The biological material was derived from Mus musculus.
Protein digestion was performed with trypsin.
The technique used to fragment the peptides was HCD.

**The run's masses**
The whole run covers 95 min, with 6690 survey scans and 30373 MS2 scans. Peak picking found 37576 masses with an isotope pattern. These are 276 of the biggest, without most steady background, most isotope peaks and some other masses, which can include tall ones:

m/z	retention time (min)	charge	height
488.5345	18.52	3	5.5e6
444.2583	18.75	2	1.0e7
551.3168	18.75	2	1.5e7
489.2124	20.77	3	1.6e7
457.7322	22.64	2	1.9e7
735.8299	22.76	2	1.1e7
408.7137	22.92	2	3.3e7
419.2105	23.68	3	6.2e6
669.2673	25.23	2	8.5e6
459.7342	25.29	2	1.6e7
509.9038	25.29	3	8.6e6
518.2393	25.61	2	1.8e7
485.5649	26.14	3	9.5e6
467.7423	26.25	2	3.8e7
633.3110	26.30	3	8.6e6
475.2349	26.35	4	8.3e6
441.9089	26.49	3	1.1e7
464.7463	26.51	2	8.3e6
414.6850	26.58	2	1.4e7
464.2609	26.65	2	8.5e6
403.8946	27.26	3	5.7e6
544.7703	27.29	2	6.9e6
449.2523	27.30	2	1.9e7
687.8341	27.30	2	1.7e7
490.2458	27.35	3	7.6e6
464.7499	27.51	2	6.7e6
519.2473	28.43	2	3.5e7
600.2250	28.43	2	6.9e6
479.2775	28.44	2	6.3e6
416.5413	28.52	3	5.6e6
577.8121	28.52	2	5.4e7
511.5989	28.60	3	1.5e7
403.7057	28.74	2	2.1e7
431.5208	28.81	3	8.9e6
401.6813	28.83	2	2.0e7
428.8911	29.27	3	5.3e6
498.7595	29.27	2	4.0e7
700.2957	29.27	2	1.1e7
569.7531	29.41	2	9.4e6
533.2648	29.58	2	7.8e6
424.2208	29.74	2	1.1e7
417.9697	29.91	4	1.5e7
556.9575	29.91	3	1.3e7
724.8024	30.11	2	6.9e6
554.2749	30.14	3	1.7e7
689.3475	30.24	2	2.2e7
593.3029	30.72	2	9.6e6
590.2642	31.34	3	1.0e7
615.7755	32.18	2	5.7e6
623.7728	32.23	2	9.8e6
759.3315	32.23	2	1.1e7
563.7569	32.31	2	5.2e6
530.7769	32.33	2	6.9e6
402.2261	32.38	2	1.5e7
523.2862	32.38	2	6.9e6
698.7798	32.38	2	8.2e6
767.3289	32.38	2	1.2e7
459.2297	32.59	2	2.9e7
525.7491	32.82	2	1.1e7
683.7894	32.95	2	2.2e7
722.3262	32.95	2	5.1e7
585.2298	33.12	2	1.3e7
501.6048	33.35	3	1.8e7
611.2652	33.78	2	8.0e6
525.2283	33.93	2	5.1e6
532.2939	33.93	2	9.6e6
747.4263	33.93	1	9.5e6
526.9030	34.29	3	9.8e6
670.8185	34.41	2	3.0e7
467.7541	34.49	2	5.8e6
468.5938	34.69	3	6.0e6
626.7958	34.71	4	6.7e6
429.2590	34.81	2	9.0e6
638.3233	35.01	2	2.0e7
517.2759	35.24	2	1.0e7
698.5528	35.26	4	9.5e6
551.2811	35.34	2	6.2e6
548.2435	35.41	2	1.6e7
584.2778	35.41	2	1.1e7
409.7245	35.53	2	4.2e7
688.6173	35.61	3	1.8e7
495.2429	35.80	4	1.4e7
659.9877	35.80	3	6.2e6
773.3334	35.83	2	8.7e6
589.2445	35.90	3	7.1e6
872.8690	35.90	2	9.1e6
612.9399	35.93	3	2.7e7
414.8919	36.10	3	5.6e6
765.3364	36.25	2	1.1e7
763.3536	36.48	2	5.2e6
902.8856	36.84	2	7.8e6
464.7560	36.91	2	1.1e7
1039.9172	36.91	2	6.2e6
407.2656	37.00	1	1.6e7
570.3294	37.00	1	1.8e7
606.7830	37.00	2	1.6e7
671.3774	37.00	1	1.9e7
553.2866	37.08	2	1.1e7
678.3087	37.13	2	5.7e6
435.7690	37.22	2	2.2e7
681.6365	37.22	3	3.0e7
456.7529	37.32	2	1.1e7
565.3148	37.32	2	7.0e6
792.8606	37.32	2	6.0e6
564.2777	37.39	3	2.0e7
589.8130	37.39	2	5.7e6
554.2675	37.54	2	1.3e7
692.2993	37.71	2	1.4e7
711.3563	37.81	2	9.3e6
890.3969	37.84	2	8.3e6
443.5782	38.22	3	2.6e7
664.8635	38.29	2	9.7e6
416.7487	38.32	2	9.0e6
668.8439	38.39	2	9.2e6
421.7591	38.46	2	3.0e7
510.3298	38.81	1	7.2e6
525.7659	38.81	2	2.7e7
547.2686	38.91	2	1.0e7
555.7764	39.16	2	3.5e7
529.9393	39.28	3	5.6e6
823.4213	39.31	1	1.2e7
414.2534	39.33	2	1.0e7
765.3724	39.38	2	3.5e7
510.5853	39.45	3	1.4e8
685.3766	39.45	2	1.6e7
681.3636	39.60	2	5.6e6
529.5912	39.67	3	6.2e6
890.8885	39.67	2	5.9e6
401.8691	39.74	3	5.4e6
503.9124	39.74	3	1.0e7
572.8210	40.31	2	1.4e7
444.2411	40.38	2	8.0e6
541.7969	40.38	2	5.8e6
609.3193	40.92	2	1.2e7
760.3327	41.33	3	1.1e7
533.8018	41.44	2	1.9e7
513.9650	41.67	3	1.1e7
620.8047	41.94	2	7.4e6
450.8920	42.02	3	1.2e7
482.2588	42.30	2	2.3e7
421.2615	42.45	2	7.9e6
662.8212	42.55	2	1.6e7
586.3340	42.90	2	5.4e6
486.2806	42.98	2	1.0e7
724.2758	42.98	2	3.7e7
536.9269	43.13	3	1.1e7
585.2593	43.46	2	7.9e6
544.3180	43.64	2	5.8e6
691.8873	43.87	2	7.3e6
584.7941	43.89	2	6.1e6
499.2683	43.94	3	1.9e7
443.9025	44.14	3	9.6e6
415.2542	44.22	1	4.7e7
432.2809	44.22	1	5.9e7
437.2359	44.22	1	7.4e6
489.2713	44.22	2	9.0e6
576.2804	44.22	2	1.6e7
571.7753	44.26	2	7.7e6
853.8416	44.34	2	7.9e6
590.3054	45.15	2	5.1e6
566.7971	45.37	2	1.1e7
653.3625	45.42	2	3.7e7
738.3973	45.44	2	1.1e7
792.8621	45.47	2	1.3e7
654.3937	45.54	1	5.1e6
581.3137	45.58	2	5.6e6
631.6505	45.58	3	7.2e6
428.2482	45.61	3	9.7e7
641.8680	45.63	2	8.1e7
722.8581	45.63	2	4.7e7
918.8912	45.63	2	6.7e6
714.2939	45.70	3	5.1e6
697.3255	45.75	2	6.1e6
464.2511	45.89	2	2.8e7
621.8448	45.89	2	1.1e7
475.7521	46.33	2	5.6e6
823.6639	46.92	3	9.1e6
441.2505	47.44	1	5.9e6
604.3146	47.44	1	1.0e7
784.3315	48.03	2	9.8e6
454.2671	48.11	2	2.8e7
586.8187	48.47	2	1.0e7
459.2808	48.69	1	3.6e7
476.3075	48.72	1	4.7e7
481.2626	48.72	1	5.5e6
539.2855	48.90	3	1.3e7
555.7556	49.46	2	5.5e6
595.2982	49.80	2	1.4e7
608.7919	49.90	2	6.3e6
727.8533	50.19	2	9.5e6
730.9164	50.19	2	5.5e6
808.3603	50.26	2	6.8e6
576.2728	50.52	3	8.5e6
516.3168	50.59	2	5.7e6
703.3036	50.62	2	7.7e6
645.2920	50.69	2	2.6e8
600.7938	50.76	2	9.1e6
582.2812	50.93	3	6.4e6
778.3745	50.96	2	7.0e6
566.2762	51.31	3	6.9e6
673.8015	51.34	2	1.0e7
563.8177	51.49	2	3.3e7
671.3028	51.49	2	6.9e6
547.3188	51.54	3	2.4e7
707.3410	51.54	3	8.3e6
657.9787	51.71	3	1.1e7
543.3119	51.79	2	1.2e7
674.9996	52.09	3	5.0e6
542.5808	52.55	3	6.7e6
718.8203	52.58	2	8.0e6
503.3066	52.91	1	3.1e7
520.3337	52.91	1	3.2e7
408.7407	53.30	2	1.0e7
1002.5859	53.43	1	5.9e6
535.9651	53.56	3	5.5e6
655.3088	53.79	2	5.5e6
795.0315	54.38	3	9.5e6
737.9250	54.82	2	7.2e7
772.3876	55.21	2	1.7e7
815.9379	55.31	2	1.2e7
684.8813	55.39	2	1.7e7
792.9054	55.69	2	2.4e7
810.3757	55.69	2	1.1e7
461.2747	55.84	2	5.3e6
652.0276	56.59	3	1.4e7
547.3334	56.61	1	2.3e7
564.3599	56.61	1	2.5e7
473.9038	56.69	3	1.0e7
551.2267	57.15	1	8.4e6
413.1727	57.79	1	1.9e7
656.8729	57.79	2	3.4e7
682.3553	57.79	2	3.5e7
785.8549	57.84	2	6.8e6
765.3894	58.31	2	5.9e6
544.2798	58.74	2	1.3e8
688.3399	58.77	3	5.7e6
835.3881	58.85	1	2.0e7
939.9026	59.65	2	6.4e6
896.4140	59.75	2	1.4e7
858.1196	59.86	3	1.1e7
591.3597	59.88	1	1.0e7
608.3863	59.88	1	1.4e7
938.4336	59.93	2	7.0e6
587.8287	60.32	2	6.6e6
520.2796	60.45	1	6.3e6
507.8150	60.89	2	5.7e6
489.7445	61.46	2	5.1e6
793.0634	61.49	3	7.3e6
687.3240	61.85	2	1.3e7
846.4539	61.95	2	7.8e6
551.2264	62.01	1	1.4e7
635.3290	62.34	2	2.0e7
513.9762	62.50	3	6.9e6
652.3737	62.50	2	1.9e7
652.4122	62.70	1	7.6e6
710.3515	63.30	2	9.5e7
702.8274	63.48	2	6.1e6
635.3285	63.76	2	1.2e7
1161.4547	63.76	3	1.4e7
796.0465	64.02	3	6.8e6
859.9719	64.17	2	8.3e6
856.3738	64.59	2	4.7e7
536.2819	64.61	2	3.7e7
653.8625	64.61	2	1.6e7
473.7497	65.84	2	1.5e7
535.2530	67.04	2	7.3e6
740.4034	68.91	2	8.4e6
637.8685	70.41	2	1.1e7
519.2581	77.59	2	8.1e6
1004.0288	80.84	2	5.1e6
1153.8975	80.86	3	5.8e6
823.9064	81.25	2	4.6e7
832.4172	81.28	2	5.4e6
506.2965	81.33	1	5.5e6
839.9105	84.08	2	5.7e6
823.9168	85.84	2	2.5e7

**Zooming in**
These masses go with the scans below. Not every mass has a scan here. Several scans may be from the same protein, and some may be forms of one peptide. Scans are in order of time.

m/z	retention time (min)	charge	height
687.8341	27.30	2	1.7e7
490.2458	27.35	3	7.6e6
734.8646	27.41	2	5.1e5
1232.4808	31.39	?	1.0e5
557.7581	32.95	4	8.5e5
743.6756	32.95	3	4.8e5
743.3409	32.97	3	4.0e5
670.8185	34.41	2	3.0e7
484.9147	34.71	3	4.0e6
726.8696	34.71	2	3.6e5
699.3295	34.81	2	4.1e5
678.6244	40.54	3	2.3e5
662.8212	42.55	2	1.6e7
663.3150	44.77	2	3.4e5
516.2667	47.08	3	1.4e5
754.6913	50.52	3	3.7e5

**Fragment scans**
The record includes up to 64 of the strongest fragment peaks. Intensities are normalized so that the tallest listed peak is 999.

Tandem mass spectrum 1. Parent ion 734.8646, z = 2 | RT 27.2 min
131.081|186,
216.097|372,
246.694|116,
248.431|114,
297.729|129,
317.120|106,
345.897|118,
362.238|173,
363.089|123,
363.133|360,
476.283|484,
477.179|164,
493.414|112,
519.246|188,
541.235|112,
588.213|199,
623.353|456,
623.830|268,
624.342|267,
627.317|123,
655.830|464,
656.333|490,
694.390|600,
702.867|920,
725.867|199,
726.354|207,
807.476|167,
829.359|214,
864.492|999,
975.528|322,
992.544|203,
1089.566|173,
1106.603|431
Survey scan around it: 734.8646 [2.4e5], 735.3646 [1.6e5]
Putative IDs:
1) SAGM(ox)NQGLAFGGSKK: 0.99
Assigned peaks:
y9 864.492
precursor-CH4SO^2+ 702.867
y7 694.390
y13^2+ isotope 656.333
y5 476.283
y13^2+ 655.830
y6 623.353
y11 1106.603
b3 216.097
b4 363.133
y10-NH3 975.528
y13-CH4SO^2+ 623.830
b9-NH3 829.359
precursor-NH3^2+ 726.354
y10 992.544
precursor-H2O^2+ 725.867
b6-NH3 588.213
a2 131.081
y3 362.238
y11-NH3 1089.566
y8 807.476
b5 477.179
y12^2+ 627.317
b6-CH4SO 541.235

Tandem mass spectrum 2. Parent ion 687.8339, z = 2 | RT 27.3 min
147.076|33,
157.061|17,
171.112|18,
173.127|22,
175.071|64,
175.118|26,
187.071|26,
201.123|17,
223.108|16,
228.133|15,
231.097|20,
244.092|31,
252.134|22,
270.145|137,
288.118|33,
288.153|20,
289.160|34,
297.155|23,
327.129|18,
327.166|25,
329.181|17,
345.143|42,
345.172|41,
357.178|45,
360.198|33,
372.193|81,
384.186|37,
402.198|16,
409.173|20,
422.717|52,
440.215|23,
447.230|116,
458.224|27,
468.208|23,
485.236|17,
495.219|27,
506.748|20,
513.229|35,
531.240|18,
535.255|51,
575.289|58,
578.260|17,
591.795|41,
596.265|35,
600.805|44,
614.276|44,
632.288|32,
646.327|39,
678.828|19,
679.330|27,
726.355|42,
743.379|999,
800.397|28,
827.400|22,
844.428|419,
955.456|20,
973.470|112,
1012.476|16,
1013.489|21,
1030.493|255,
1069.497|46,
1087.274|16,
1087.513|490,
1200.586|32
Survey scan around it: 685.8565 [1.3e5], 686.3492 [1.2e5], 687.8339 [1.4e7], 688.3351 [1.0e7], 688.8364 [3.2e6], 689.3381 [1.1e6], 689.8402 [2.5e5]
Putative IDs:
1) SSLGGETPAQSANR: 0.99
Assigned peaks:
y7 743.379
y11 1087.513
y8 844.428
y10 1030.493
b3-H2O 270.145
y4 447.230
y9 973.470
y7^2+ 372.193
b2 175.071
y5 575.289
y8^2+ 422.717
y11-H2O^2+ 535.255
internal LGGE 357.178
y12^2+ 600.805
b7-H2O 614.276
y7-NH3 726.355
y12-H2O^2+ 591.795
y6 646.327
b5-H2O 384.186
b6-H2O 513.229
y2 289.160
y3 360.198
internal GET 288.118
a2 147.076
y12 1200.586
b7 632.288
internal GGE 244.092
precursor-H2O^2+ isotope 679.330
y1 175.118
internal GE 187.071
b4-H2O 327.166
internal PAQ 297.155
internal SL-CO 173.127
y8-NH3 827.400
b3 288.153
y9-H2O 955.456
internal ET 231.097
y10-H2O^2+ 506.748
precursor-H2O^2+ 678.828
b6 531.240
internal LG 171.112
internal SL 201.123
b2-H2O 157.061
b5 402.198
y10-H2O 1012.476
internal LGG 228.133

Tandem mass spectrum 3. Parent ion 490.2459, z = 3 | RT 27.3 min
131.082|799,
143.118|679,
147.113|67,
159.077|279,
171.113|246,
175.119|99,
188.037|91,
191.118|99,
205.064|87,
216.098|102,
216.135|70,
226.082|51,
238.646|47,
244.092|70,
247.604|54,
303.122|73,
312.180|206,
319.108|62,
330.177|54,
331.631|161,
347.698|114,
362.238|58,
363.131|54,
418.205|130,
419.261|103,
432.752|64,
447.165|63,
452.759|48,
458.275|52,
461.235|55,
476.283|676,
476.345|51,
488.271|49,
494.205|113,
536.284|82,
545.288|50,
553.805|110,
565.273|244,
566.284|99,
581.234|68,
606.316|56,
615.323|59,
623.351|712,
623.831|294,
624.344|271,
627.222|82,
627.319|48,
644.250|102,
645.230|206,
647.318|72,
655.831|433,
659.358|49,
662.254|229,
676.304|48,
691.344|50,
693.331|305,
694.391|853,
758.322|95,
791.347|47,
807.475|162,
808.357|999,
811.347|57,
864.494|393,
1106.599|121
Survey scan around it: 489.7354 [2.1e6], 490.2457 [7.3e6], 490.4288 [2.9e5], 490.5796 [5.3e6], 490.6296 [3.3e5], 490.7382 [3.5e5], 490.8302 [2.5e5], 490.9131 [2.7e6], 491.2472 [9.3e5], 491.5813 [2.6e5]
The same neutral mass as scan 1, in a different charge state and at about the same time. Shared peaks include that scan's y5, y6, y7, y8, y9, y11, y12^2+ and y13^2+.
Putative IDs:
1) SAGM(ox)NQGLAFGGSKK: 0.99
Assigned peaks:
y7 694.391
a2 131.082
y6 623.351
internal GL-CO 143.118
y5 476.283
y13^2+ 655.831
y9 864.494
y13-CH4SO^2+ 623.831
b2 159.077
internal GL 171.113
b7 662.254
y6^2+ 312.180
b7-NH3 645.230
y8 807.475
y11 1106.599
y7^2+ 347.698
y11^2+ 553.805
y4 419.261
b3 216.098
b7-H2O 644.250
b8-NH3 758.322
internal GM(ox) 205.064
y13-NH3^2+ 647.318
internal SK 216.135
y1 147.113
y9^2+ 432.752
internal GM(ox)NQ 447.165
internal GM(ox)N 319.108
y3 362.238
y14^3+ 461.235
internal GGSK 330.177
b4 363.131
y5-H2O 458.275
y11-NH3^2+ 545.288
y14^2+ 691.344
y10-NH3^2+ 488.271
y12^2+ 627.319
y5^2+ 238.646

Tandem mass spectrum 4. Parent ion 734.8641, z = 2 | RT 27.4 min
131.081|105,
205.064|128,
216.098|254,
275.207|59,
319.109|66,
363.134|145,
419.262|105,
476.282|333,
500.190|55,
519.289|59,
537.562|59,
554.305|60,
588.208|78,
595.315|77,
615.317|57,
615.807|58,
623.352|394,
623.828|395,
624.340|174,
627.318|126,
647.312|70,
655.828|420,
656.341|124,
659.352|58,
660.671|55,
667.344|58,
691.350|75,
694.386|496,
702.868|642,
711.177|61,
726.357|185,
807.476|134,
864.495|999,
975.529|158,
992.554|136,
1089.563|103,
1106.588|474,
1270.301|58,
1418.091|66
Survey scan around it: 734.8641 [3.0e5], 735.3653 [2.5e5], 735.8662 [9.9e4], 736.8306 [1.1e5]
The same precursor as scan 1 and at about the same time. Recurring here: scan 1's y6, y7, y8, y9, y10, y11, y12^2+ and y13^2+.
Putative IDs:
1) SAGM(ox)NQGLAFGGSKK: 0.99
Assigned peaks:
y9 864.495
precursor-CH4SO^2+ 702.868
y7 694.386
y11 1106.588
y13^2+ 655.828
y13-CH4SO^2+ 623.828
y6 623.352
y5 476.282
b3 216.098
precursor-NH3^2+ 726.357
y10-NH3 975.529
b4 363.134
y10 992.554
y8 807.476
internal GM(ox) 205.064
y12^2+ 627.318
a2 131.081
y4 419.262
y11-NH3 1089.563
b6-NH3 588.208
y14^2+ 691.350
y13-NH3^2+ 647.312
internal GM(ox)N 319.109
y2 275.207
y14-CH4SO^2+ 659.352

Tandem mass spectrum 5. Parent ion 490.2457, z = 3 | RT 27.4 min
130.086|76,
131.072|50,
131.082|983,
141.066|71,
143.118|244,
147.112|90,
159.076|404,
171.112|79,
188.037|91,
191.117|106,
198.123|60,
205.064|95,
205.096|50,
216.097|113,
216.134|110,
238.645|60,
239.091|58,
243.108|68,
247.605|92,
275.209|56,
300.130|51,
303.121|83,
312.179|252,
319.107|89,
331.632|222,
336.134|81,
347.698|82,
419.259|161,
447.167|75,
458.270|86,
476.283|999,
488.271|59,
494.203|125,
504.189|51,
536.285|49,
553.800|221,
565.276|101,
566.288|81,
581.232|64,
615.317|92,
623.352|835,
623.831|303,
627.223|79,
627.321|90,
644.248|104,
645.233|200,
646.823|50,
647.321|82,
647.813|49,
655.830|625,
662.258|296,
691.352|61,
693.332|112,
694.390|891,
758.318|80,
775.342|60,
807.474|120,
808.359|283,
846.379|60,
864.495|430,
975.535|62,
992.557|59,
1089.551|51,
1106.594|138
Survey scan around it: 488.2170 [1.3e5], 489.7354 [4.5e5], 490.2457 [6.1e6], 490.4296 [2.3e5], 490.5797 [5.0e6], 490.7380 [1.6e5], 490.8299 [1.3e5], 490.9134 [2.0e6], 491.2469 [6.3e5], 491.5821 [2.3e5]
The same precursor as scan 3 and at about the same time. Recurring here: scan 3's y7^2+, y8, y9, y11, y11^2+, y12^2+, y13^2+ and y14^2+.
Putative IDs:
1) SAGM(ox)NQGLAFGGSKK: 0.99
Assigned peaks:
y5 476.283
a2 131.082
y7 694.390
y6 623.352
y13^2+ 655.830
y9 864.495
b2 159.076
y13-CH4SO^2+ 623.831
b7 662.258
y6^2+ 312.179
internal GL-CO 143.118
y11^2+ 553.800
b7-NH3 645.233
y4 419.259
y11 1106.594
y8 807.474
b3 216.097
internal SK 216.134
b7-H2O 644.248
internal GM(ox) 205.064
y1 147.112
y12^2+ 627.321
internal GM(ox)N 319.107
y5-H2O 458.270
y13-NH3^2+ 647.321
y7^2+ 347.698
b8-NH3 758.318
internal GL 171.112
y1-NH3 130.086
internal GM(ox)NQ 447.167
b2-H2O 141.066
internal NQ 243.108
y10-NH3 975.535
y14^2+ 691.352
internal SK-H2O 198.123
b8 775.342
b9 846.379
y5^2+ 238.645
y10 992.557
y10-NH3^2+ 488.271
y2 275.209
internal NQG 300.130
y13-H2O^2+ 646.823
internal FG 205.096

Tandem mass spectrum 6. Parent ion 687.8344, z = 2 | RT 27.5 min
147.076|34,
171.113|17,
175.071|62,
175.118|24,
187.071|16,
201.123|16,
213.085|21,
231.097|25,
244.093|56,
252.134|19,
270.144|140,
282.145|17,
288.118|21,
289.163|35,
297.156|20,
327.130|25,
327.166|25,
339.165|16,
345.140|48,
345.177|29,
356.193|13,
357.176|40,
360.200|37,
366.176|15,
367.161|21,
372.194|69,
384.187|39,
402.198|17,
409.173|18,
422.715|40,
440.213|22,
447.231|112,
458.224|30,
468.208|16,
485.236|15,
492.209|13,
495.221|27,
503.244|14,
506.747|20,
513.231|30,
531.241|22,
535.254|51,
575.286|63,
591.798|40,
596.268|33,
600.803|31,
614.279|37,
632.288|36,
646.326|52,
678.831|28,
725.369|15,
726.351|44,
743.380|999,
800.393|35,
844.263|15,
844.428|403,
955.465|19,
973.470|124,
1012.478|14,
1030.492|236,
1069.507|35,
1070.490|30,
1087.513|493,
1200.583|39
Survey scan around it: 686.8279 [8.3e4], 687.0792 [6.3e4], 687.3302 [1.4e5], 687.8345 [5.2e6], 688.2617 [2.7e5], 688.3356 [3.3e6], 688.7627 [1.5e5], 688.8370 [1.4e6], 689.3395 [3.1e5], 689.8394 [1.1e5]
The same precursor as scan 2 and at about the same time. Shared peaks include that scan's y7, y7^2+, y8, y8^2+, y9, y10, y11 and y12^2+.
Putative IDs:
1) SSLGGETPAQSANR: 0.99
Assigned peaks:
y7 743.380
y11 1087.513
y8 844.428
y10 1030.492
b3-H2O 270.144
y9 973.470
y4 447.231
y7^2+ 372.194
y5 575.286
b2 175.071
internal GGE 244.093
y6 646.326
y11-H2O^2+ 535.254
internal GGET 345.140
y7-NH3 726.351
y12-H2O^2+ 591.798
internal LGGE 357.176
y8^2+ 422.715
b5-H2O 384.187
y3 360.200
b7-H2O 614.279
b7 632.288
y2 289.163
y11-H2O 1069.507
a2 147.076
y12^2+ 600.803
y11-NH3 1070.490
b6-H2O 513.231
b4 345.177
precursor-H2O^2+ 678.831
b4-H2O 327.166
internal ET 231.097
y1 175.118
b6 531.241
internal GET 288.118
internal ET-H2O 213.085
y10-H2O^2+ 506.747
internal PAQ 297.156
y9-H2O 955.465
b5 402.198
internal LG 171.113
internal SL 201.123
internal GE 187.071
y7-H2O 725.369
a6 503.244
y10-H2O 1012.478

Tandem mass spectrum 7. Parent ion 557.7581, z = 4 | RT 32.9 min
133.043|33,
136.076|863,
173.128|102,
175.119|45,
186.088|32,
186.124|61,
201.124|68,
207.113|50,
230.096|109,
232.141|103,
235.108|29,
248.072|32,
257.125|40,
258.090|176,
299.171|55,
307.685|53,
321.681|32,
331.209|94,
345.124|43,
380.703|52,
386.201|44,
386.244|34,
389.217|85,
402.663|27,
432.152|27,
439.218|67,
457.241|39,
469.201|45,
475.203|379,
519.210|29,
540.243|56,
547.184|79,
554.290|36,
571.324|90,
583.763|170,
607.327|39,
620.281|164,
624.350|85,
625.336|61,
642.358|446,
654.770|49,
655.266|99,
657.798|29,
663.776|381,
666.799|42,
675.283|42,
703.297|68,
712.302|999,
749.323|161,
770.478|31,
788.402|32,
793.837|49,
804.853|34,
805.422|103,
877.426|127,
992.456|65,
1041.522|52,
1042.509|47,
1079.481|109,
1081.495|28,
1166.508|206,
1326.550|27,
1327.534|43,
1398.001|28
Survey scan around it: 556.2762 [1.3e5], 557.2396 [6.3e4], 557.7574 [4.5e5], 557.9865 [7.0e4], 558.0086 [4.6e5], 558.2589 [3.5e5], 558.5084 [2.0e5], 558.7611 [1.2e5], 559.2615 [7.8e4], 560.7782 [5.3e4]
Putative IDs:
1) GKSLGQAYPC(cam)SSDKEC(cam)EVGR: 0.99
Assigned peaks:
y12^2+ 712.302
imm. Y 136.076
b7 642.358
y11^2+ 663.776
y12^3+ 475.203
y10 1166.508
internal PC(cam) 258.090
y10^2+ 583.763
y5 620.281
y6 749.323
y7 877.426
internal PC(cam)-CO 230.096
y9 1079.481
b8 805.422
y2 232.141
internal SL-CO 173.128
y11-NH3^2+ 655.266
y3 331.209
b6 571.324
b7-H2O 624.350
internal PC(cam)SSD 547.184
internal SL 201.124
y12-H2O^2+ 703.297
y7^2+ 439.218
y8 992.456
b7-NH3 625.336
b2 186.124
y9^2+ 540.243
internal LGQ 299.171
internal AY-CO 207.113
y11-H2O^2+ 654.770
y13^2+ 793.837
y1 175.119
internal PC(cam)S 345.124
internal GQA 257.125
b6-NH3 554.290
b4 386.244
imm. C(cam) 133.043
b7^2+ 321.681
internal C(cam)S 248.072
b8-NH3 788.402
internal GQ 186.088
internal AY 235.108
y11 1326.550

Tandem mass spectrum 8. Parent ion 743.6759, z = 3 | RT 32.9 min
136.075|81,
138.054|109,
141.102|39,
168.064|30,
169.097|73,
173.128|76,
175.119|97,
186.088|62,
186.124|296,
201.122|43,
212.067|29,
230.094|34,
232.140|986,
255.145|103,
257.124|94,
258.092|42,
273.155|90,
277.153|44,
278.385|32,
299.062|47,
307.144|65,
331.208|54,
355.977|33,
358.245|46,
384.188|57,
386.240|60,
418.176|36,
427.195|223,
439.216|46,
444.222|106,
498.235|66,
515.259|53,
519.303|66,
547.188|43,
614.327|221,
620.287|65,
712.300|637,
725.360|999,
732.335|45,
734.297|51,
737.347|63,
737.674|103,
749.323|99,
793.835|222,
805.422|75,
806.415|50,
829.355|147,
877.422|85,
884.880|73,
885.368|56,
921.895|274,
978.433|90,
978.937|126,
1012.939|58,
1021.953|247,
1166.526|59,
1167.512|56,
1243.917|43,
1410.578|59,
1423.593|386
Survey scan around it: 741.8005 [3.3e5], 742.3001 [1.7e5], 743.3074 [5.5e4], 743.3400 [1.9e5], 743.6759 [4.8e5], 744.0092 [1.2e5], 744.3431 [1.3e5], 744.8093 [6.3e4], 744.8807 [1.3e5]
Putative IDs:
1) GKSLGQAYPC(cam)SSDKEC(cam)EVGR isolated at M+1: 0.99
Assigned peaks:
y2 232.140
y12^2+ 712.300
y12 1423.593
b2 186.124
y16^2+ 921.895
y18^2+ 1021.953
y13^2+ 793.835
y14^2+ 829.355
y17^2+ isotope 978.937
b3-H2O 255.145
precursor-NH3^3+ 737.674
y6 749.323
y1 175.119
internal GQA 257.124
b3 273.155
y17^2+ 978.433
y7 877.422
imm. Y 136.075
internal SL-CO 173.128
b8 805.422
b2-NH3 169.097
b16^2+ 884.880
y5 620.287
precursor-H2O^3+ 737.347
internal GQ 186.088
b4 386.240
y10 1166.526
y18-H2O^2+ 1012.939
y3 331.208
a4 358.245
y7^2+ 439.216
b6-H2O^2+ 277.153
internal SL 201.122
internal PC(cam) 258.092
internal KEC(cam) 418.176
internal PC(cam)-CO 230.094

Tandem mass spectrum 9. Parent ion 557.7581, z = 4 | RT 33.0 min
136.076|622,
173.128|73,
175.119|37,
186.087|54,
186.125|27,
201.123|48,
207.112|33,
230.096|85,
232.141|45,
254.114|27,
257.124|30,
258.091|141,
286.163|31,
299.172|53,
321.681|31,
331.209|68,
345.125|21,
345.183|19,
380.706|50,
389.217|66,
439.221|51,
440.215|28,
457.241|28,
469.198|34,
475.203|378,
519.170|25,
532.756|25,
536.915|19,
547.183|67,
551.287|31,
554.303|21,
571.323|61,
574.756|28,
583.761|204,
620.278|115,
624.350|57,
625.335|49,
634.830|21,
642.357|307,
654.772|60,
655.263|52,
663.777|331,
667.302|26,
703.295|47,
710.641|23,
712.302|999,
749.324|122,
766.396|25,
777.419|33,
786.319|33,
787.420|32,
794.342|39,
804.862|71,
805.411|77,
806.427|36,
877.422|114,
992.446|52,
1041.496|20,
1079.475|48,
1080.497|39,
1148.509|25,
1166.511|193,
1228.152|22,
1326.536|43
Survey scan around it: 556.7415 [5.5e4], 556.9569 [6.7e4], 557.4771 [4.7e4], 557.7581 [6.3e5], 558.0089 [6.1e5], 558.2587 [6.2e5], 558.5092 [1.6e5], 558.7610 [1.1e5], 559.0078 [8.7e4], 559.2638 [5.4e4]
The same precursor as scan 7 and at about the same time. Recurring here: scan 7's y8, y9, y10, y10^2+, y11, y11^2+, y12^2+ and y12^3+.
Putative IDs:
1) GKSLGQAYPC(cam)SSDKEC(cam)EVGR: 0.99
Assigned peaks:
y12^2+ 712.302
imm. Y 136.076
y12^3+ 475.203
y11^2+ 663.777
b7 642.357
y10^2+ 583.761
y10 1166.511
internal PC(cam) 258.091
y6 749.324
y5 620.278
y7 877.422
internal PC(cam)-CO 230.096
b8 805.411
internal SL-CO 173.128
b15^2+ 804.862
y3 331.209
internal PC(cam)SSD 547.183
b6 571.323
y11-H2O^2+ 654.772
b7-H2O 624.350
internal GQ 186.087
internal LGQ 299.172
y8 992.446
y11-NH3^2+ 655.263
b7-NH3 625.335
y9 1079.475
internal SL 201.123
y12-H2O^2+ 703.295
y2 232.141
y11 1326.536
y1 175.119
b8-H2O 787.420
b7^2+ 321.681
b6^2+ 286.163
internal GQA 257.124
y10-H2O^2+ 574.756
b2 186.125
b13-H2O^2+ 667.302
y10-H2O 1148.509
internal PC(cam)S 345.125
b15^3+ 536.915

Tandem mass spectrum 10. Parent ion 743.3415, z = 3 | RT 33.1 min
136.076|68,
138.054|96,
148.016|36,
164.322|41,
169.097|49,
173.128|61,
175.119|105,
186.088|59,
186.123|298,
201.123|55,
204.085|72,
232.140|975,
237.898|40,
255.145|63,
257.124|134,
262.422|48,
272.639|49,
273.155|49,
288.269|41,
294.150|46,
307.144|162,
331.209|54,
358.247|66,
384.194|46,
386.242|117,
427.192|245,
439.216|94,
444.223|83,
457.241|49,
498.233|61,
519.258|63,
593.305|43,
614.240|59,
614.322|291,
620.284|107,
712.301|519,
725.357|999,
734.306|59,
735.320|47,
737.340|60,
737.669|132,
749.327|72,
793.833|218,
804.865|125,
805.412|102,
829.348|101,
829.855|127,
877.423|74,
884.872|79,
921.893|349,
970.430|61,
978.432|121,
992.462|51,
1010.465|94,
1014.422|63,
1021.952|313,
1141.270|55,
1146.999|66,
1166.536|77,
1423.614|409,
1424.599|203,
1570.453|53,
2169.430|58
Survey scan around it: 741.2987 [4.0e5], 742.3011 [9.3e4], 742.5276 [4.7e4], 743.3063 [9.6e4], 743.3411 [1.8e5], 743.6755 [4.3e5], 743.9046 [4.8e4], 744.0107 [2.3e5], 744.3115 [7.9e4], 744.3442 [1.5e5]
Same neutral mass as scan 7, in a different charge state and at about the same time. Shared peaks include scan 7's y3, y5, y6, y7, y7^2+, y8, y12^2+ and y13^2+.
Putative IDs:
1) GKSLGQAYPC(cam)SSDKEC(cam)EVGR: 0.99
Assigned peaks:
y2 232.140
y12^2+ 712.301
y12 1423.614
y16^2+ 921.893
y18^2+ 1021.952
b2 186.123
y13^2+ 793.833
internal GQA 257.124
precursor-NH3^3+ 737.669
y14^2+ isotope 829.855
b15^2+ 804.865
y17^2+ 978.432
b4 386.242
y5 620.284
y1 175.119
b8 805.412
y14^2+ 829.348
y7^2+ 439.216
b16^2+ 884.872
y7 877.423
y6 749.327
imm. Y 136.076
a4 358.247
b3-H2O 255.145
internal SL-CO 173.128
precursor-H2O^3+ 737.340
internal GQ 186.088
internal SL 201.123
y3 331.209
y8 992.462
b2-NH3 169.097
b3 273.155

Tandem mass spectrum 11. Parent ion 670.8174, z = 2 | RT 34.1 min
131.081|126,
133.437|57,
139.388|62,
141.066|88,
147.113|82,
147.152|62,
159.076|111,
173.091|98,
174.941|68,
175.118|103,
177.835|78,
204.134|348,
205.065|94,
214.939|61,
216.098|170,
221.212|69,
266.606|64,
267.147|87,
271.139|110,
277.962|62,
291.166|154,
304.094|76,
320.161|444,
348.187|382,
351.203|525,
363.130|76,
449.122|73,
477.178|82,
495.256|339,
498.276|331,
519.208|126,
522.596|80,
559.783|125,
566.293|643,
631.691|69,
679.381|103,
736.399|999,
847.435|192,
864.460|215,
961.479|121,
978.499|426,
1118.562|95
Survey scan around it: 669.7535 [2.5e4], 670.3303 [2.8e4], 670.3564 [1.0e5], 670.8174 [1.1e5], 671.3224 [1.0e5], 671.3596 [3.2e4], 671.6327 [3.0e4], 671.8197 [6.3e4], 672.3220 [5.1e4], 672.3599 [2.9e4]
Relative to scan 4, the neutral mass is about 128.09 Da lighter. Shared peaks include that scan's b3 and b4. Moved by the same mass: that scan's y2 to 147.113 (y1 here), y4 to 291.166 (y3 here), y5 to 348.187 (y4 here), y6 to 495.256 (y5 here), y7 to 566.293 (y6 here).
Putative IDs:
1) SAGM(ox)NQGLAFGGSK: 0.99
Assigned peaks:
y8 736.399
y6 566.293
y10 978.499
y4 348.187
y5 495.256
y9 864.460
y9-NH3 847.435
b3 216.098
y3 291.166
a2 131.081
y10-NH3 961.479
b2 159.076
y7 679.381
y12-CH4SO 1118.562
internal GM(ox) 205.065
b2-H2O 141.066
b5 477.178
y1 147.113
b4 363.130

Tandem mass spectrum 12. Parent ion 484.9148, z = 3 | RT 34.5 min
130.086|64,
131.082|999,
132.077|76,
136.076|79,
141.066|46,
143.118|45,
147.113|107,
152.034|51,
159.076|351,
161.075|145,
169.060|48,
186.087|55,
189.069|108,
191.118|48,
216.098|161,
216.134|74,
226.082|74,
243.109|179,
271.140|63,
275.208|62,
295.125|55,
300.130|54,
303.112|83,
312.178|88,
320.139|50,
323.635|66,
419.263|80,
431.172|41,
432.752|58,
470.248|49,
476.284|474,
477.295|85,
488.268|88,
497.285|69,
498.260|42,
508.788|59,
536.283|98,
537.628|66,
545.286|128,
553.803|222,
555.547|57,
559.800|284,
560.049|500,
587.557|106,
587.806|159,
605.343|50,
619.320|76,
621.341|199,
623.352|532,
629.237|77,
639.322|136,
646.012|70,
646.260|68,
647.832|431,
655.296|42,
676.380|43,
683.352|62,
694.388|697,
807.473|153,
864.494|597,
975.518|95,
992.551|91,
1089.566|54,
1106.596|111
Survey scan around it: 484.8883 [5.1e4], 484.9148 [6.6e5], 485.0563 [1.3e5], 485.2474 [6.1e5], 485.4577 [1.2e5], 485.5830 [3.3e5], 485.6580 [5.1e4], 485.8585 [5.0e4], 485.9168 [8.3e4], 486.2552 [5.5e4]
Compared with scan 4, this peptide measures about 15.99 Da lighter. Shared peaks include scan 4's y4, y5, y6, y7, y8, y9, y10 and y11. Shifted by that mass, divided by the ion's charge: that scan's y12^2+ to 619.320, y13^2+ to 647.832, y14^2+ to 683.352.
Putative IDs:
1) SAGMNQGLAFGGSKK: 0.99
Assigned peaks:
a2 131.082
y7 694.388
y9 864.494
y6 623.352
y5 476.284
y13^2+ 647.832
b2 159.076
y11^2+ 553.803
internal NQ 243.109
b3 216.098
y8 807.473
internal GM-CO 161.075
y13-NH3^2+ 639.322
y11-NH3^2+ 545.286
y11 1106.596
internal GM 189.069
y1 147.113
y10-NH3 975.518
y10 992.551
y10-NH3^2+ 488.268
y6^2+ 312.178
internal GMN 303.112
y4 419.263
b7-NH3 629.237
y12^2+ 619.320
internal SK 216.134
b7 646.260
y1-NH3 130.086
y2 275.208
y14^2+ 683.352
y9^2+ 432.752
internal QG 186.087
internal NQG 300.130
y11-NH3 1089.566
y6-H2O 605.343
b2-H2O 141.066
y7-H2O 676.380
internal GMNQ 431.172

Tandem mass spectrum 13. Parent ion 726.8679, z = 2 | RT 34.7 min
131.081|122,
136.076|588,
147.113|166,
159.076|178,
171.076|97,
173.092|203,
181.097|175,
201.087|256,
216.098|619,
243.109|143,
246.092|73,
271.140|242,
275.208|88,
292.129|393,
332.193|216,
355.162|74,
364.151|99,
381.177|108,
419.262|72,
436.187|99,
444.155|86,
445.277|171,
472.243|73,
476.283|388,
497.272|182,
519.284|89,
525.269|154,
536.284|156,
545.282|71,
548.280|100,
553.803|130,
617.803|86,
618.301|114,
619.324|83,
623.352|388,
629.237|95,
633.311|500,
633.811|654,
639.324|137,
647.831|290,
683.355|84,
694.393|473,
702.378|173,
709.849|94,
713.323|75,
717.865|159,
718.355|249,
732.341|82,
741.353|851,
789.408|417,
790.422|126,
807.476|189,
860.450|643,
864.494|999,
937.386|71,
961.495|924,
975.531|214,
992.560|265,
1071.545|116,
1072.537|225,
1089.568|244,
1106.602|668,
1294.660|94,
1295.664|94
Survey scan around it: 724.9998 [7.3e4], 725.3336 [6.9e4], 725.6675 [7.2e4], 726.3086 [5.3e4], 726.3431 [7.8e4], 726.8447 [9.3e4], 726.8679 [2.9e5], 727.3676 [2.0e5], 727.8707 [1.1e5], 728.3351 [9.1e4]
The same neutral mass as scan 12, at another charge and at about the same time. Recurring here: scan 12's y8, y9, y10, y11, y11^2+, y12^2+, y13^2+ and y14^2+.
Putative IDs:
1) SAGMNQGLAFGGSKK: 0.99
Assigned peaks:
y9 864.494
y11 1106.602
b3 216.098
y7 694.393
y5 476.283
y6 623.352
y13^2+ 647.831
y10 992.560
precursor-NH3^2+ 718.355
y11-NH3 1089.568
y10-NH3 975.531
y8 807.476
b2 159.076
y1 147.113
precursor-H2O^2+ 717.865
internal NQ 243.109
y13-NH3^2+ 639.324
y11^2+ 553.803
a2 131.081
b7-NH3 629.237
y13 1294.660
y13 isotope 1295.664
y2 275.208
b5-NH3 444.155
y14^2+ 683.355
y12^2+ 619.324
internal MN 246.092
y4 419.262
y11-NH3^2+ 545.282

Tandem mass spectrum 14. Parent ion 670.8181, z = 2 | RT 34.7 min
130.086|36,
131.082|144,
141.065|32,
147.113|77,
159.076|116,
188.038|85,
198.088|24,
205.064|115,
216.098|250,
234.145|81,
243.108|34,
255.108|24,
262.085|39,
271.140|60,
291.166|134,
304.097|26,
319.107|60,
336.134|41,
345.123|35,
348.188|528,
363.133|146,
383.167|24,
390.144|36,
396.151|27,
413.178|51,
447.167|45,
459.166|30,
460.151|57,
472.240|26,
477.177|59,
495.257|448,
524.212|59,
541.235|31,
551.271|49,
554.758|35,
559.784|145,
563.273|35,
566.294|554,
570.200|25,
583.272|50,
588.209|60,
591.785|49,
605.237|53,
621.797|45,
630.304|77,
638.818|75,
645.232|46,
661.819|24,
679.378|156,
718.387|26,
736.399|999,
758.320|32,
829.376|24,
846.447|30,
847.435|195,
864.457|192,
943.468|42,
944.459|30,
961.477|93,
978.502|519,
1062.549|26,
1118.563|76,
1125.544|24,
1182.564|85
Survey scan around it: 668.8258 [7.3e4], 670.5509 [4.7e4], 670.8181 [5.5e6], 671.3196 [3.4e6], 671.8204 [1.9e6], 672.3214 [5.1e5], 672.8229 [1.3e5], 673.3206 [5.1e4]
The same precursor as scan 11. The peaks in common include that scan's y3, y4, y5, y6, y7, y8, y9 and y10.
Putative IDs:
1) SAGM(ox)NQGLAFGGSK: 0.99
Assigned peaks:
y8 736.399
y6 566.294
y4 348.188
y10 978.502
y5 495.257
b3 216.098
y9-NH3 847.435
y9 864.457
y7 679.378
b4 363.133
y12-CH4SO^2+ 559.784
a2 131.082
y3 291.166
b2 159.076
internal GM(ox) 205.064
y10-NH3 961.477
y12 1182.564
y2 234.145
y1 147.113
y12-CH4SO 1118.563
precursor-CH4SO^2+ 638.818
b6-NH3 588.209
internal GM(ox)N 319.107
b5 477.177
b5-NH3 460.151
b6 605.237
b5-CH4SO 413.178
y12-NH3^2+ 583.272
y12^2+ 591.785
b7-NH3 645.232
internal GM(ox)NQ 447.167
internal M(ox)N 262.085
internal M(ox)NQ 390.144
y1-NH3 130.086
y11^2+ 563.273
y11-NH3^2+ 554.758
b4-H2O 345.123
internal NQ 243.108
b2-H2O 141.065
b8-NH3 758.320
b6-CH4SO 541.235
b5-H2O 459.166
y9-H2O 846.447
y8-H2O 718.387
y11 1125.544
b3-H2O 198.088

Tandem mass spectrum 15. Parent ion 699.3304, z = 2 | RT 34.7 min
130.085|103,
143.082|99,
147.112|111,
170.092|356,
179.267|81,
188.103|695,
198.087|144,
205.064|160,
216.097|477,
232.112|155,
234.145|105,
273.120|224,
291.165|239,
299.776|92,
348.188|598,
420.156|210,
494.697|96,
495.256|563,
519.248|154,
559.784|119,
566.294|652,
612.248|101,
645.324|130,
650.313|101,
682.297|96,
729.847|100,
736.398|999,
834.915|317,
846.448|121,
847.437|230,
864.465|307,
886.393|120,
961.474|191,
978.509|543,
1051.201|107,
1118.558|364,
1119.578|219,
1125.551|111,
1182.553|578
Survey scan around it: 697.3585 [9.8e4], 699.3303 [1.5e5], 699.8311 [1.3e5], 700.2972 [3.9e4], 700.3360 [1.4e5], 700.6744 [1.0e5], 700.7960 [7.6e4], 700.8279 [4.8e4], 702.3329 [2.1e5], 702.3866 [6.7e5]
Against scan 14, this peptide measures about 57.02 Da heavier. Shared peaks include that scan's y4, y5, y6, y8, y9, y10, y11 and y12. Moved by the same mass: that scan's b2 to 216.097, b3 to 273.120, b4 to 420.156.
Putative IDs:
1) (cam)-SAGM(ox)NQGLAFGGSK: 0.70
Assigned peaks:
y8 736.398
a2 188.103
y6 566.294
y4 348.188
y12 1182.553
y5 495.256
y10 978.509
b2 216.097
y12-CH4SO 1118.558
y9 864.465
y3 291.165
y9-NH3 847.437
b3 273.120
b4 420.156
y10-NH3 961.474
internal GM(ox) 205.064
b2-H2O 198.087
y9-H2O 846.448
y1 147.112
y11 1125.551
y2 234.145
y1-NH3 130.085

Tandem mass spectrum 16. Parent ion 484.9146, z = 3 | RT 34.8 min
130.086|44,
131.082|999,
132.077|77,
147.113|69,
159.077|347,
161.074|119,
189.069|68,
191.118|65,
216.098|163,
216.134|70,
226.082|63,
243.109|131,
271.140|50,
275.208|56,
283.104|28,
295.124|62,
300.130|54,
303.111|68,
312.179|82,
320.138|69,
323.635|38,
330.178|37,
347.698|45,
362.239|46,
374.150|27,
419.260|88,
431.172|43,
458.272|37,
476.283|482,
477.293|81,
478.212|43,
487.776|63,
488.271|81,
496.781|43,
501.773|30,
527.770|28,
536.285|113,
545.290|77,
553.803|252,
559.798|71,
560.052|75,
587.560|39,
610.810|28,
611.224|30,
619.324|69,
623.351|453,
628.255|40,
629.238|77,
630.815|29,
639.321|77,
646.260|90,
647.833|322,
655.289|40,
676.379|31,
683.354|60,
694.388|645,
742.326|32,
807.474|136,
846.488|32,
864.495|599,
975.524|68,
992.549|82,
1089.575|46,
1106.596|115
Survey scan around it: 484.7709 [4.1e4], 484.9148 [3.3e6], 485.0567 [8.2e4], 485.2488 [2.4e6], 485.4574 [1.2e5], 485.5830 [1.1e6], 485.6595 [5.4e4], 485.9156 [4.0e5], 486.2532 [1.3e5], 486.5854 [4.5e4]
The same precursor as scan 12 and at about the same time. Shared peaks include that scan's y8, y9, y10, y11, y11^2+, y12^2+, y13^2+ and y14^2+.
Putative IDs:
1) SAGMNQGLAFGGSKK: 0.99
Assigned peaks:
a2 131.082
y7 694.388
y9 864.495
y5 476.283
y6 623.351
b2 159.077
y13^2+ 647.833
y11^2+ 553.803
b3 216.098
y8 807.474
internal NQ 243.109
internal GM-CO 161.074
y11 1106.596
b7 646.260
y4 419.260
y6^2+ 312.179
y10 992.549
y10-NH3^2+ 488.271
y13-NH3^2+ 639.321
b7-NH3 629.238
y11-NH3^2+ 545.290
internal SK 216.134
y12^2+ 619.324
y1 147.113
y10-NH3 975.524
internal GM 189.069
internal GMN 303.111
y10-H2O^2+ 487.776
y14^2+ 683.354
y2 275.208
internal NQG 300.130
y11-NH3 1089.575
y3 362.239
y7^2+ 347.698
y1-NH3 130.086
internal GMNQ 431.172
y10^2+ 496.781
b7-H2O 628.255
internal GGSK 330.178
y5-H2O 458.272
b8-NH3 742.326
y9-H2O 846.488
y7-H2O 676.379
y12-NH3^2+ 610.810
internal MNQ 374.150

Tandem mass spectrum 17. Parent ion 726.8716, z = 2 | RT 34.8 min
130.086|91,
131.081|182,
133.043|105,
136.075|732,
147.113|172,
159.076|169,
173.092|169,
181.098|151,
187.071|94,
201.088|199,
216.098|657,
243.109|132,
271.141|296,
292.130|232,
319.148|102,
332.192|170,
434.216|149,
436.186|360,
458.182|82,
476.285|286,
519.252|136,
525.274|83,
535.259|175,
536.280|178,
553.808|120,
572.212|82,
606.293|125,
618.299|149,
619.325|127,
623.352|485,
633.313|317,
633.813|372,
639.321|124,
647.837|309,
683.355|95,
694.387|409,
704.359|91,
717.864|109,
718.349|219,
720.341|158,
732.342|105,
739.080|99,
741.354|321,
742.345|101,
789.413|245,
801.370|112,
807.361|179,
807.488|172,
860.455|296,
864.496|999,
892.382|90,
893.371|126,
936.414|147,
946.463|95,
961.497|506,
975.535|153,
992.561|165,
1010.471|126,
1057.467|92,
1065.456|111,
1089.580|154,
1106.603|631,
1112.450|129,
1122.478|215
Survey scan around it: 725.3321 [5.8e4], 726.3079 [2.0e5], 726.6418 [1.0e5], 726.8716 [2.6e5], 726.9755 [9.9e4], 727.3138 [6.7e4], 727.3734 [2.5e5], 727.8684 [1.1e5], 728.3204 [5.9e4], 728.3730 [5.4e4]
The same neutral mass as scan 12, in a different charge state and at about the same time. The peaks in common include scan 12's y8, y9, y10, y11, y11^2+, y12^2+, y13^2+ and y14^2+.
Putative IDs:
1) SAGMNQGLAFGGSKK: 0.99
Assigned peaks:
y9 864.496
b3 216.098
y11 1106.603
y6 623.352
y7 694.387
y13^2+ 647.837
y5 476.285
precursor-NH3^2+ 718.349
a2 131.081
y8 807.488
y1 147.113
b2 159.076
y10 992.561
y11-NH3 1089.580
y10-NH3 975.535
internal NQ 243.109
y12^2+ 619.325
y13-NH3^2+ 639.321
y11^2+ 553.808
precursor-H2O^2+ 717.864
y14^2+ 683.355
y1-NH3 130.086
b6-NH3 572.212

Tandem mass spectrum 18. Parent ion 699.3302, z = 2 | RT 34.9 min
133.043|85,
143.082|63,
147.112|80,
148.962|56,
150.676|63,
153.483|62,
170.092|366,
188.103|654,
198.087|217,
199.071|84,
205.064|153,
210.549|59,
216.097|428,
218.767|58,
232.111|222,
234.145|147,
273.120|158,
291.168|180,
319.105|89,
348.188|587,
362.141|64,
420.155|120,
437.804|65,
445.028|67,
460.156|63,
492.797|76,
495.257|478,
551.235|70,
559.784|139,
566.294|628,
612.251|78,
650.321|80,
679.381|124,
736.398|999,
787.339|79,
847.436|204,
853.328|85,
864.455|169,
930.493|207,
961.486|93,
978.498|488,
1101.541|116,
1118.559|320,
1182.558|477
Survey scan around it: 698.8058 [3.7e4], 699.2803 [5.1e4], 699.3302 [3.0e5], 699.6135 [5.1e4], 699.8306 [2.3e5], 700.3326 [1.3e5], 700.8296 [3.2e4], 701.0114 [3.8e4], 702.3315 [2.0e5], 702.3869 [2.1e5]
Relative to scan 14, the neutral mass is about 57.02 Da heavier. The peaks in common include that scan's y4, y5, y6, y7, y8, y9, y10 and y12. Moved by the same mass: that scan's b2 to 216.097, b3 to 273.120, b4 to 420.155.
Putative IDs:
1) (cam)-SAGM(ox)NQGLAFGGSK: 0.65
Assigned peaks:
y8 736.398
a2 188.103
y6 566.294
y4 348.188
y10 978.498
y5 495.257
y12 1182.558
b2 216.097
y12-CH4SO 1118.559
b2-H2O 198.087
y9-NH3 847.436
y3 291.168
y9 864.455
b3 273.120
internal GM(ox) 205.064
y2 234.145
y7 679.381
b4 420.155
y10-NH3 961.486
internal GM(ox)N 319.105
y1 147.112

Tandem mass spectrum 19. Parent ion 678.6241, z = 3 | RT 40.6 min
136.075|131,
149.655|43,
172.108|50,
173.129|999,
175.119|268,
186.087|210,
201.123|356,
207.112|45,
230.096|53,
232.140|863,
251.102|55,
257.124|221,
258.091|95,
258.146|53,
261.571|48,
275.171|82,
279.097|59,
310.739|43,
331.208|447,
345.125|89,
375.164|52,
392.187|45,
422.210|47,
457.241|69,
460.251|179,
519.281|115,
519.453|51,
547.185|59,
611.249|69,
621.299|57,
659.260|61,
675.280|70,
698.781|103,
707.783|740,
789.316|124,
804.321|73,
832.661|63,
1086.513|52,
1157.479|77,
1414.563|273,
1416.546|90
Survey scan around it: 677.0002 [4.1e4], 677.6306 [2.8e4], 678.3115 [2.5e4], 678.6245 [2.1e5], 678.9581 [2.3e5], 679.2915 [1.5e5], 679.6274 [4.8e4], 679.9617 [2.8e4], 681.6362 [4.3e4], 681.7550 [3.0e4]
Against scan 10, the neutral mass is about 194.15 Da lighter. Shared peaks include that scan's y1, y2 and y3. Moved by the same mass, divided by the ion's charge: that scan's b15^2+ to 707.783 (b13^2+ here).
Putative IDs:
1) SLGQAYPC(triox)SSDKEC(cam)EVGR: 0.80
Assigned peaks:
a2 173.129
y2 232.140
b13^2+ 707.783
y3 331.208
b2 201.123
b13 1414.563
y1 175.119
internal GQA 257.124
internal GQ 186.087
y4 460.251
imm. Y 136.075
y13^2+ 789.316
b13-H2O^2+ 698.781
b5 457.241
y11^2+ 659.260
b3 258.146
y6^2+ 375.164

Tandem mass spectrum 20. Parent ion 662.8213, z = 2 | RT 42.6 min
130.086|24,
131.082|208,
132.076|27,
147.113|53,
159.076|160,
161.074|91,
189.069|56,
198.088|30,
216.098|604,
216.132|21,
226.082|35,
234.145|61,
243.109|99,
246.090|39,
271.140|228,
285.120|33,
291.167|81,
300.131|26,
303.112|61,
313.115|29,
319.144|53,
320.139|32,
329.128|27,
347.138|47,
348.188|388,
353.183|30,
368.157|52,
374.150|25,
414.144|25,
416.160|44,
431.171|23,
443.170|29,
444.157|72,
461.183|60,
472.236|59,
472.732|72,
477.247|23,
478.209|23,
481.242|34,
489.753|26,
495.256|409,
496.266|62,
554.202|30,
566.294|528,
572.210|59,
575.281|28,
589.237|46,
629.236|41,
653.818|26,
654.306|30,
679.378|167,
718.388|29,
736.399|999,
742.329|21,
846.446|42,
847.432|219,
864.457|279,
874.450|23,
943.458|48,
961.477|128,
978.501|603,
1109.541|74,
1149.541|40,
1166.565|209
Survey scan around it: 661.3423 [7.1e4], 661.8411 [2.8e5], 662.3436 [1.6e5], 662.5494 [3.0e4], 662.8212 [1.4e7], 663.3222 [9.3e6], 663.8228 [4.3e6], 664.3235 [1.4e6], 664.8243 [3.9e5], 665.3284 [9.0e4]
Compared with scan 11, this peptide measures about 15.99 Da lighter. The peaks in common include scan 11's y3, y4, y5, y6, y7, y8, y9 and y10. Moved by the same mass: that scan's b4 to 347.138, b5 to 461.183.
Putative IDs:
1) SAGMNQGLAFGGSK: 0.99
Assigned peaks:
y8 736.399
b3 216.098
y10 978.501
y6 566.294
y5 495.256
y4 348.188
y9 864.457
y9-NH3 847.432
y12 1166.565
a2 131.082
y7 679.378
b2 159.076
y10-NH3 961.477
internal NQ 243.109
internal GM-CO 161.074
y3 291.167
y11 1109.541
b5-NH3 444.157
internal GMN 303.112
y2 234.145
b5 461.183
b6-NH3 572.210
internal GM 189.069
a4 319.144
y1 147.113
b4 347.138
b6 589.237
y9-H2O 846.446
b7-NH3 629.236
y12-NH3 1149.541
internal MN 246.090
y10-NH3^2+ 481.242
b3-H2O 198.088
precursor-NH3^2+ 654.306
b5-H2O 443.170
y8-H2O 718.388
b4-H2O 329.128
y10^2+ 489.753
internal NQG 300.131
precursor-H2O^2+ 653.818
internal MNQ 374.150
y1-NH3 130.086
internal GMNQ 431.171
y5-H2O 477.247
y2-H2O 216.132

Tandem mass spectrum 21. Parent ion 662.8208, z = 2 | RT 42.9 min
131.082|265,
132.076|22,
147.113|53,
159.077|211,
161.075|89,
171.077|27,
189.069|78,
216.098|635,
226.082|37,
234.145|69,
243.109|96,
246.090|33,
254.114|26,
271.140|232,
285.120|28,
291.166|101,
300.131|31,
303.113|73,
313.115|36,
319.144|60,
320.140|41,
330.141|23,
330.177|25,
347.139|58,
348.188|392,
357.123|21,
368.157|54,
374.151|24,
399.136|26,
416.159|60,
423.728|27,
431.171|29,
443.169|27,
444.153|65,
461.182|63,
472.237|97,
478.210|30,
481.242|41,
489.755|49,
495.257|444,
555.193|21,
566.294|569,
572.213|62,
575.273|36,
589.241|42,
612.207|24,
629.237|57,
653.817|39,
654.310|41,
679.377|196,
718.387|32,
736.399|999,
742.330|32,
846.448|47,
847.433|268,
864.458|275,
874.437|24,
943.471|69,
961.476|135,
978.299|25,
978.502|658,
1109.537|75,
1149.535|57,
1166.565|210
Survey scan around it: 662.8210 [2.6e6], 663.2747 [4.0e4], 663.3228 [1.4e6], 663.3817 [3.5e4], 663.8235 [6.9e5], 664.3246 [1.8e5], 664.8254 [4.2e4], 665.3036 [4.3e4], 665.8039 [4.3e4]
The same precursor as scan 20 and at about the same time. Recurring here: scan 20's y6, y7, y8, y9, y10, y10^2+, y11 and y12.
Putative IDs:
1) SAGMNQGLAFGGSK: 0.99
Assigned peaks:
y8 736.399
y10 978.502
b3 216.098
y6 566.294
y5 495.257
y4 348.188
y9 864.458
y9-NH3 847.433
a2 131.082
b2 159.077
y12 1166.565
y7 679.377
y10-NH3 961.476
y3 291.166
internal NQ 243.109
internal GM-CO 161.075
internal GM 189.069
y11 1109.537
internal GMN 303.113
y2 234.145
b5-NH3 444.153
b5 461.182
b6-NH3 572.213
a4 319.144
b4 347.139
b7-NH3 629.237
y12-NH3 1149.535
y1 147.113
y10^2+ 489.755
y9-H2O 846.448
b6 589.241
precursor-NH3^2+ 654.310
y10-NH3^2+ 481.242
precursor-H2O^2+ 653.817
y12-NH3^2+ 575.273
internal MN 246.090
y8-H2O 718.387
internal NQG 300.131
internal GMNQ 431.171
y9-H2O^2+ 423.728
b5-H2O 443.169
y4-H2O 330.177
internal MNQ 374.151

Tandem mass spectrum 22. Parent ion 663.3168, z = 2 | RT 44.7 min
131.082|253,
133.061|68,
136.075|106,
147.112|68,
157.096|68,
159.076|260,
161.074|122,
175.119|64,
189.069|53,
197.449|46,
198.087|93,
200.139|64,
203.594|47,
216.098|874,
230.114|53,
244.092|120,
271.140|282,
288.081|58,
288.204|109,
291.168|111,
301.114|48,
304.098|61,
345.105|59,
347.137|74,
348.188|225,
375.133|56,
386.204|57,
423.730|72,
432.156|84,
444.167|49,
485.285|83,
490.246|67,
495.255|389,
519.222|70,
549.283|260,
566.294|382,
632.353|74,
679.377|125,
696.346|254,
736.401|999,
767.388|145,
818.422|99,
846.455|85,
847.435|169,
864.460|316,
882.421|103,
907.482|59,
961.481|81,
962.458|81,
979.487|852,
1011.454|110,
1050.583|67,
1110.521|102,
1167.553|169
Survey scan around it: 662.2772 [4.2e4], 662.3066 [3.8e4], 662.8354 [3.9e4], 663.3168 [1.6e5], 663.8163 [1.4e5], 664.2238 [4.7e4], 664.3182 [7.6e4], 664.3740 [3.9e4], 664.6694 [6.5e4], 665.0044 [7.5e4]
Relative to scan 20, this peptide measures about 0.99 Da heavier. The peaks in common include scan 20's y1, y3, y4, y5, y6, y7, y8 and y9. Shifted by that mass, divided by the ion's charge: scan 20's y10 to 979.487, y10^2+ to 490.246, y11 to 1110.521, y12 to 1167.553.
Putative IDs:
1) SAGMN(deam)QGLAFGGSK: 0.90
Assigned peaks:
y8 736.401
b3 216.098
y10 979.487
y5 495.255
y6 566.294
y9 864.460
b2 159.076
a2 131.082
y4 348.188
y12 1167.553
y9-NH3 847.435
y7 679.377
internal GM-CO 161.074
internal N(deam)Q 244.092
y3 291.168
y11 1110.521
b3-H2O 198.087
y9-H2O 846.455
internal GMN(deam)Q 432.156
y10-H2O 961.481
y10-NH3 962.458
b4 347.137
y9-H2O^2+ 423.730
y1 147.112
y10^2+ 490.246
internal GMN(deam) 304.098
internal MN(deam)Q 375.133
internal GM 189.069
internal N(deam)QG 301.114

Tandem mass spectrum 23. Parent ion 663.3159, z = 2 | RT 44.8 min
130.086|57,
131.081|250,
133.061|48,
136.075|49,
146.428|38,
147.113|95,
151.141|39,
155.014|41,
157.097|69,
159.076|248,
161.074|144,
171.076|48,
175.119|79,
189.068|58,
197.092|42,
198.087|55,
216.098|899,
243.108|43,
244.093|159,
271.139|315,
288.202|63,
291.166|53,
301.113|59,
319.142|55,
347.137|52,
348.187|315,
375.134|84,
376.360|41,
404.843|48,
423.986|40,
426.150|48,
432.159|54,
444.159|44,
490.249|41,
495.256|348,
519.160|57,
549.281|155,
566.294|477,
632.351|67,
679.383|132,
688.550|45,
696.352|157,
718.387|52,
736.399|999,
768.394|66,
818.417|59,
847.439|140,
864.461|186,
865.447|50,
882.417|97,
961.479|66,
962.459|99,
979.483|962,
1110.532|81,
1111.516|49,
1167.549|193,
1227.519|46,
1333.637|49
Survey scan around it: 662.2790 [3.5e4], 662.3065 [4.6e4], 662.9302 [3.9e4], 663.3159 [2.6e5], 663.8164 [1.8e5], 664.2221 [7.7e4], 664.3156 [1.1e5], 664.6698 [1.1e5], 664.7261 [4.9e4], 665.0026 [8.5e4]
The same precursor as scan 22 and at about the same time. Shared peaks include that scan's y6, y7, y8, y9, y10, y10^2+, y11 and y12.
Putative IDs:
1) SAGMN(deam)QGLAFGGSK: 0.98
Assigned peaks:
y8 736.399
y10 979.483
b3 216.098
y6 566.294
y5 495.256
y4 348.187
a2 131.081
b2 159.076
y12 1167.549
y9 864.461
internal N(deam)Q 244.093
internal GM-CO 161.074
y9-NH3 847.439
y7 679.383
y10-NH3 962.459
y1 147.113
internal MN(deam)Q 375.134
y11 1110.532
y10-H2O 961.479
internal N(deam)QG 301.113
internal GM 189.068
y1-NH3 130.086
b3-H2O 198.087
a4 319.142
y3 291.166
b4 347.137
y8-H2O 718.387
b5-H2O 444.159
y10^2+ 490.249

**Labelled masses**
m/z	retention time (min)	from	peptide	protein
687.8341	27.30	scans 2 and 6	SSLGGETPAQSANR	Dkk2
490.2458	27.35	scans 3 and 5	SAGM(ox)NQGLAFGGSKK	Dkk2
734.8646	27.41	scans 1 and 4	SAGM(ox)NQGLAFGGSKK	Dkk2
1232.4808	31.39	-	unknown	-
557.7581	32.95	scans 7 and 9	GKSLGQAYPC(cam)SSDKEC(cam)EVGR	Dkk2
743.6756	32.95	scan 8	GKSLGQAYPC(cam)SSDKEC(cam)EVGR isolated at M+1	Dkk2
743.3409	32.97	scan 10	GKSLGQAYPC(cam)SSDKEC(cam)EVGR	Dkk2
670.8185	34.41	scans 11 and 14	SAGM(ox)NQGLAFGGSK	Dkk2
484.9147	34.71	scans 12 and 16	SAGMNQGLAFGGSKK	Dkk2
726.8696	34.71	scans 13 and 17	SAGMNQGLAFGGSKK	Dkk2
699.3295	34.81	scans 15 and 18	(cam)-SAGM(ox)NQGLAFGGSK (uncertain)	Dkk2, if the peptide is right
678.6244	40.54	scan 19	SLGQAYPC(triox)SSDKEC(cam)EVGR (uncertain)	Dkk2, if the peptide is right
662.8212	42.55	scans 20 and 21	SAGMNQGLAFGGSK	Dkk2
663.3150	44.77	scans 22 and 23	SAGMN(deam)QGLAFGGSK	Dkk2
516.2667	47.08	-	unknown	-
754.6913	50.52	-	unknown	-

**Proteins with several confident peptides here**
- Scans 1, 2, 3, 4, 5, 6, 7, 8, 9, 10, 11, 12, 13, 14, 16, 17, 20, 21, 22 and 23: 4 peptides of Dickkopf-related protein 2 (Dkk2, Q9QYZ8). These scans cover residues 40-88 of its 259 residues. Scans 15, 18 and 19 may belong here too.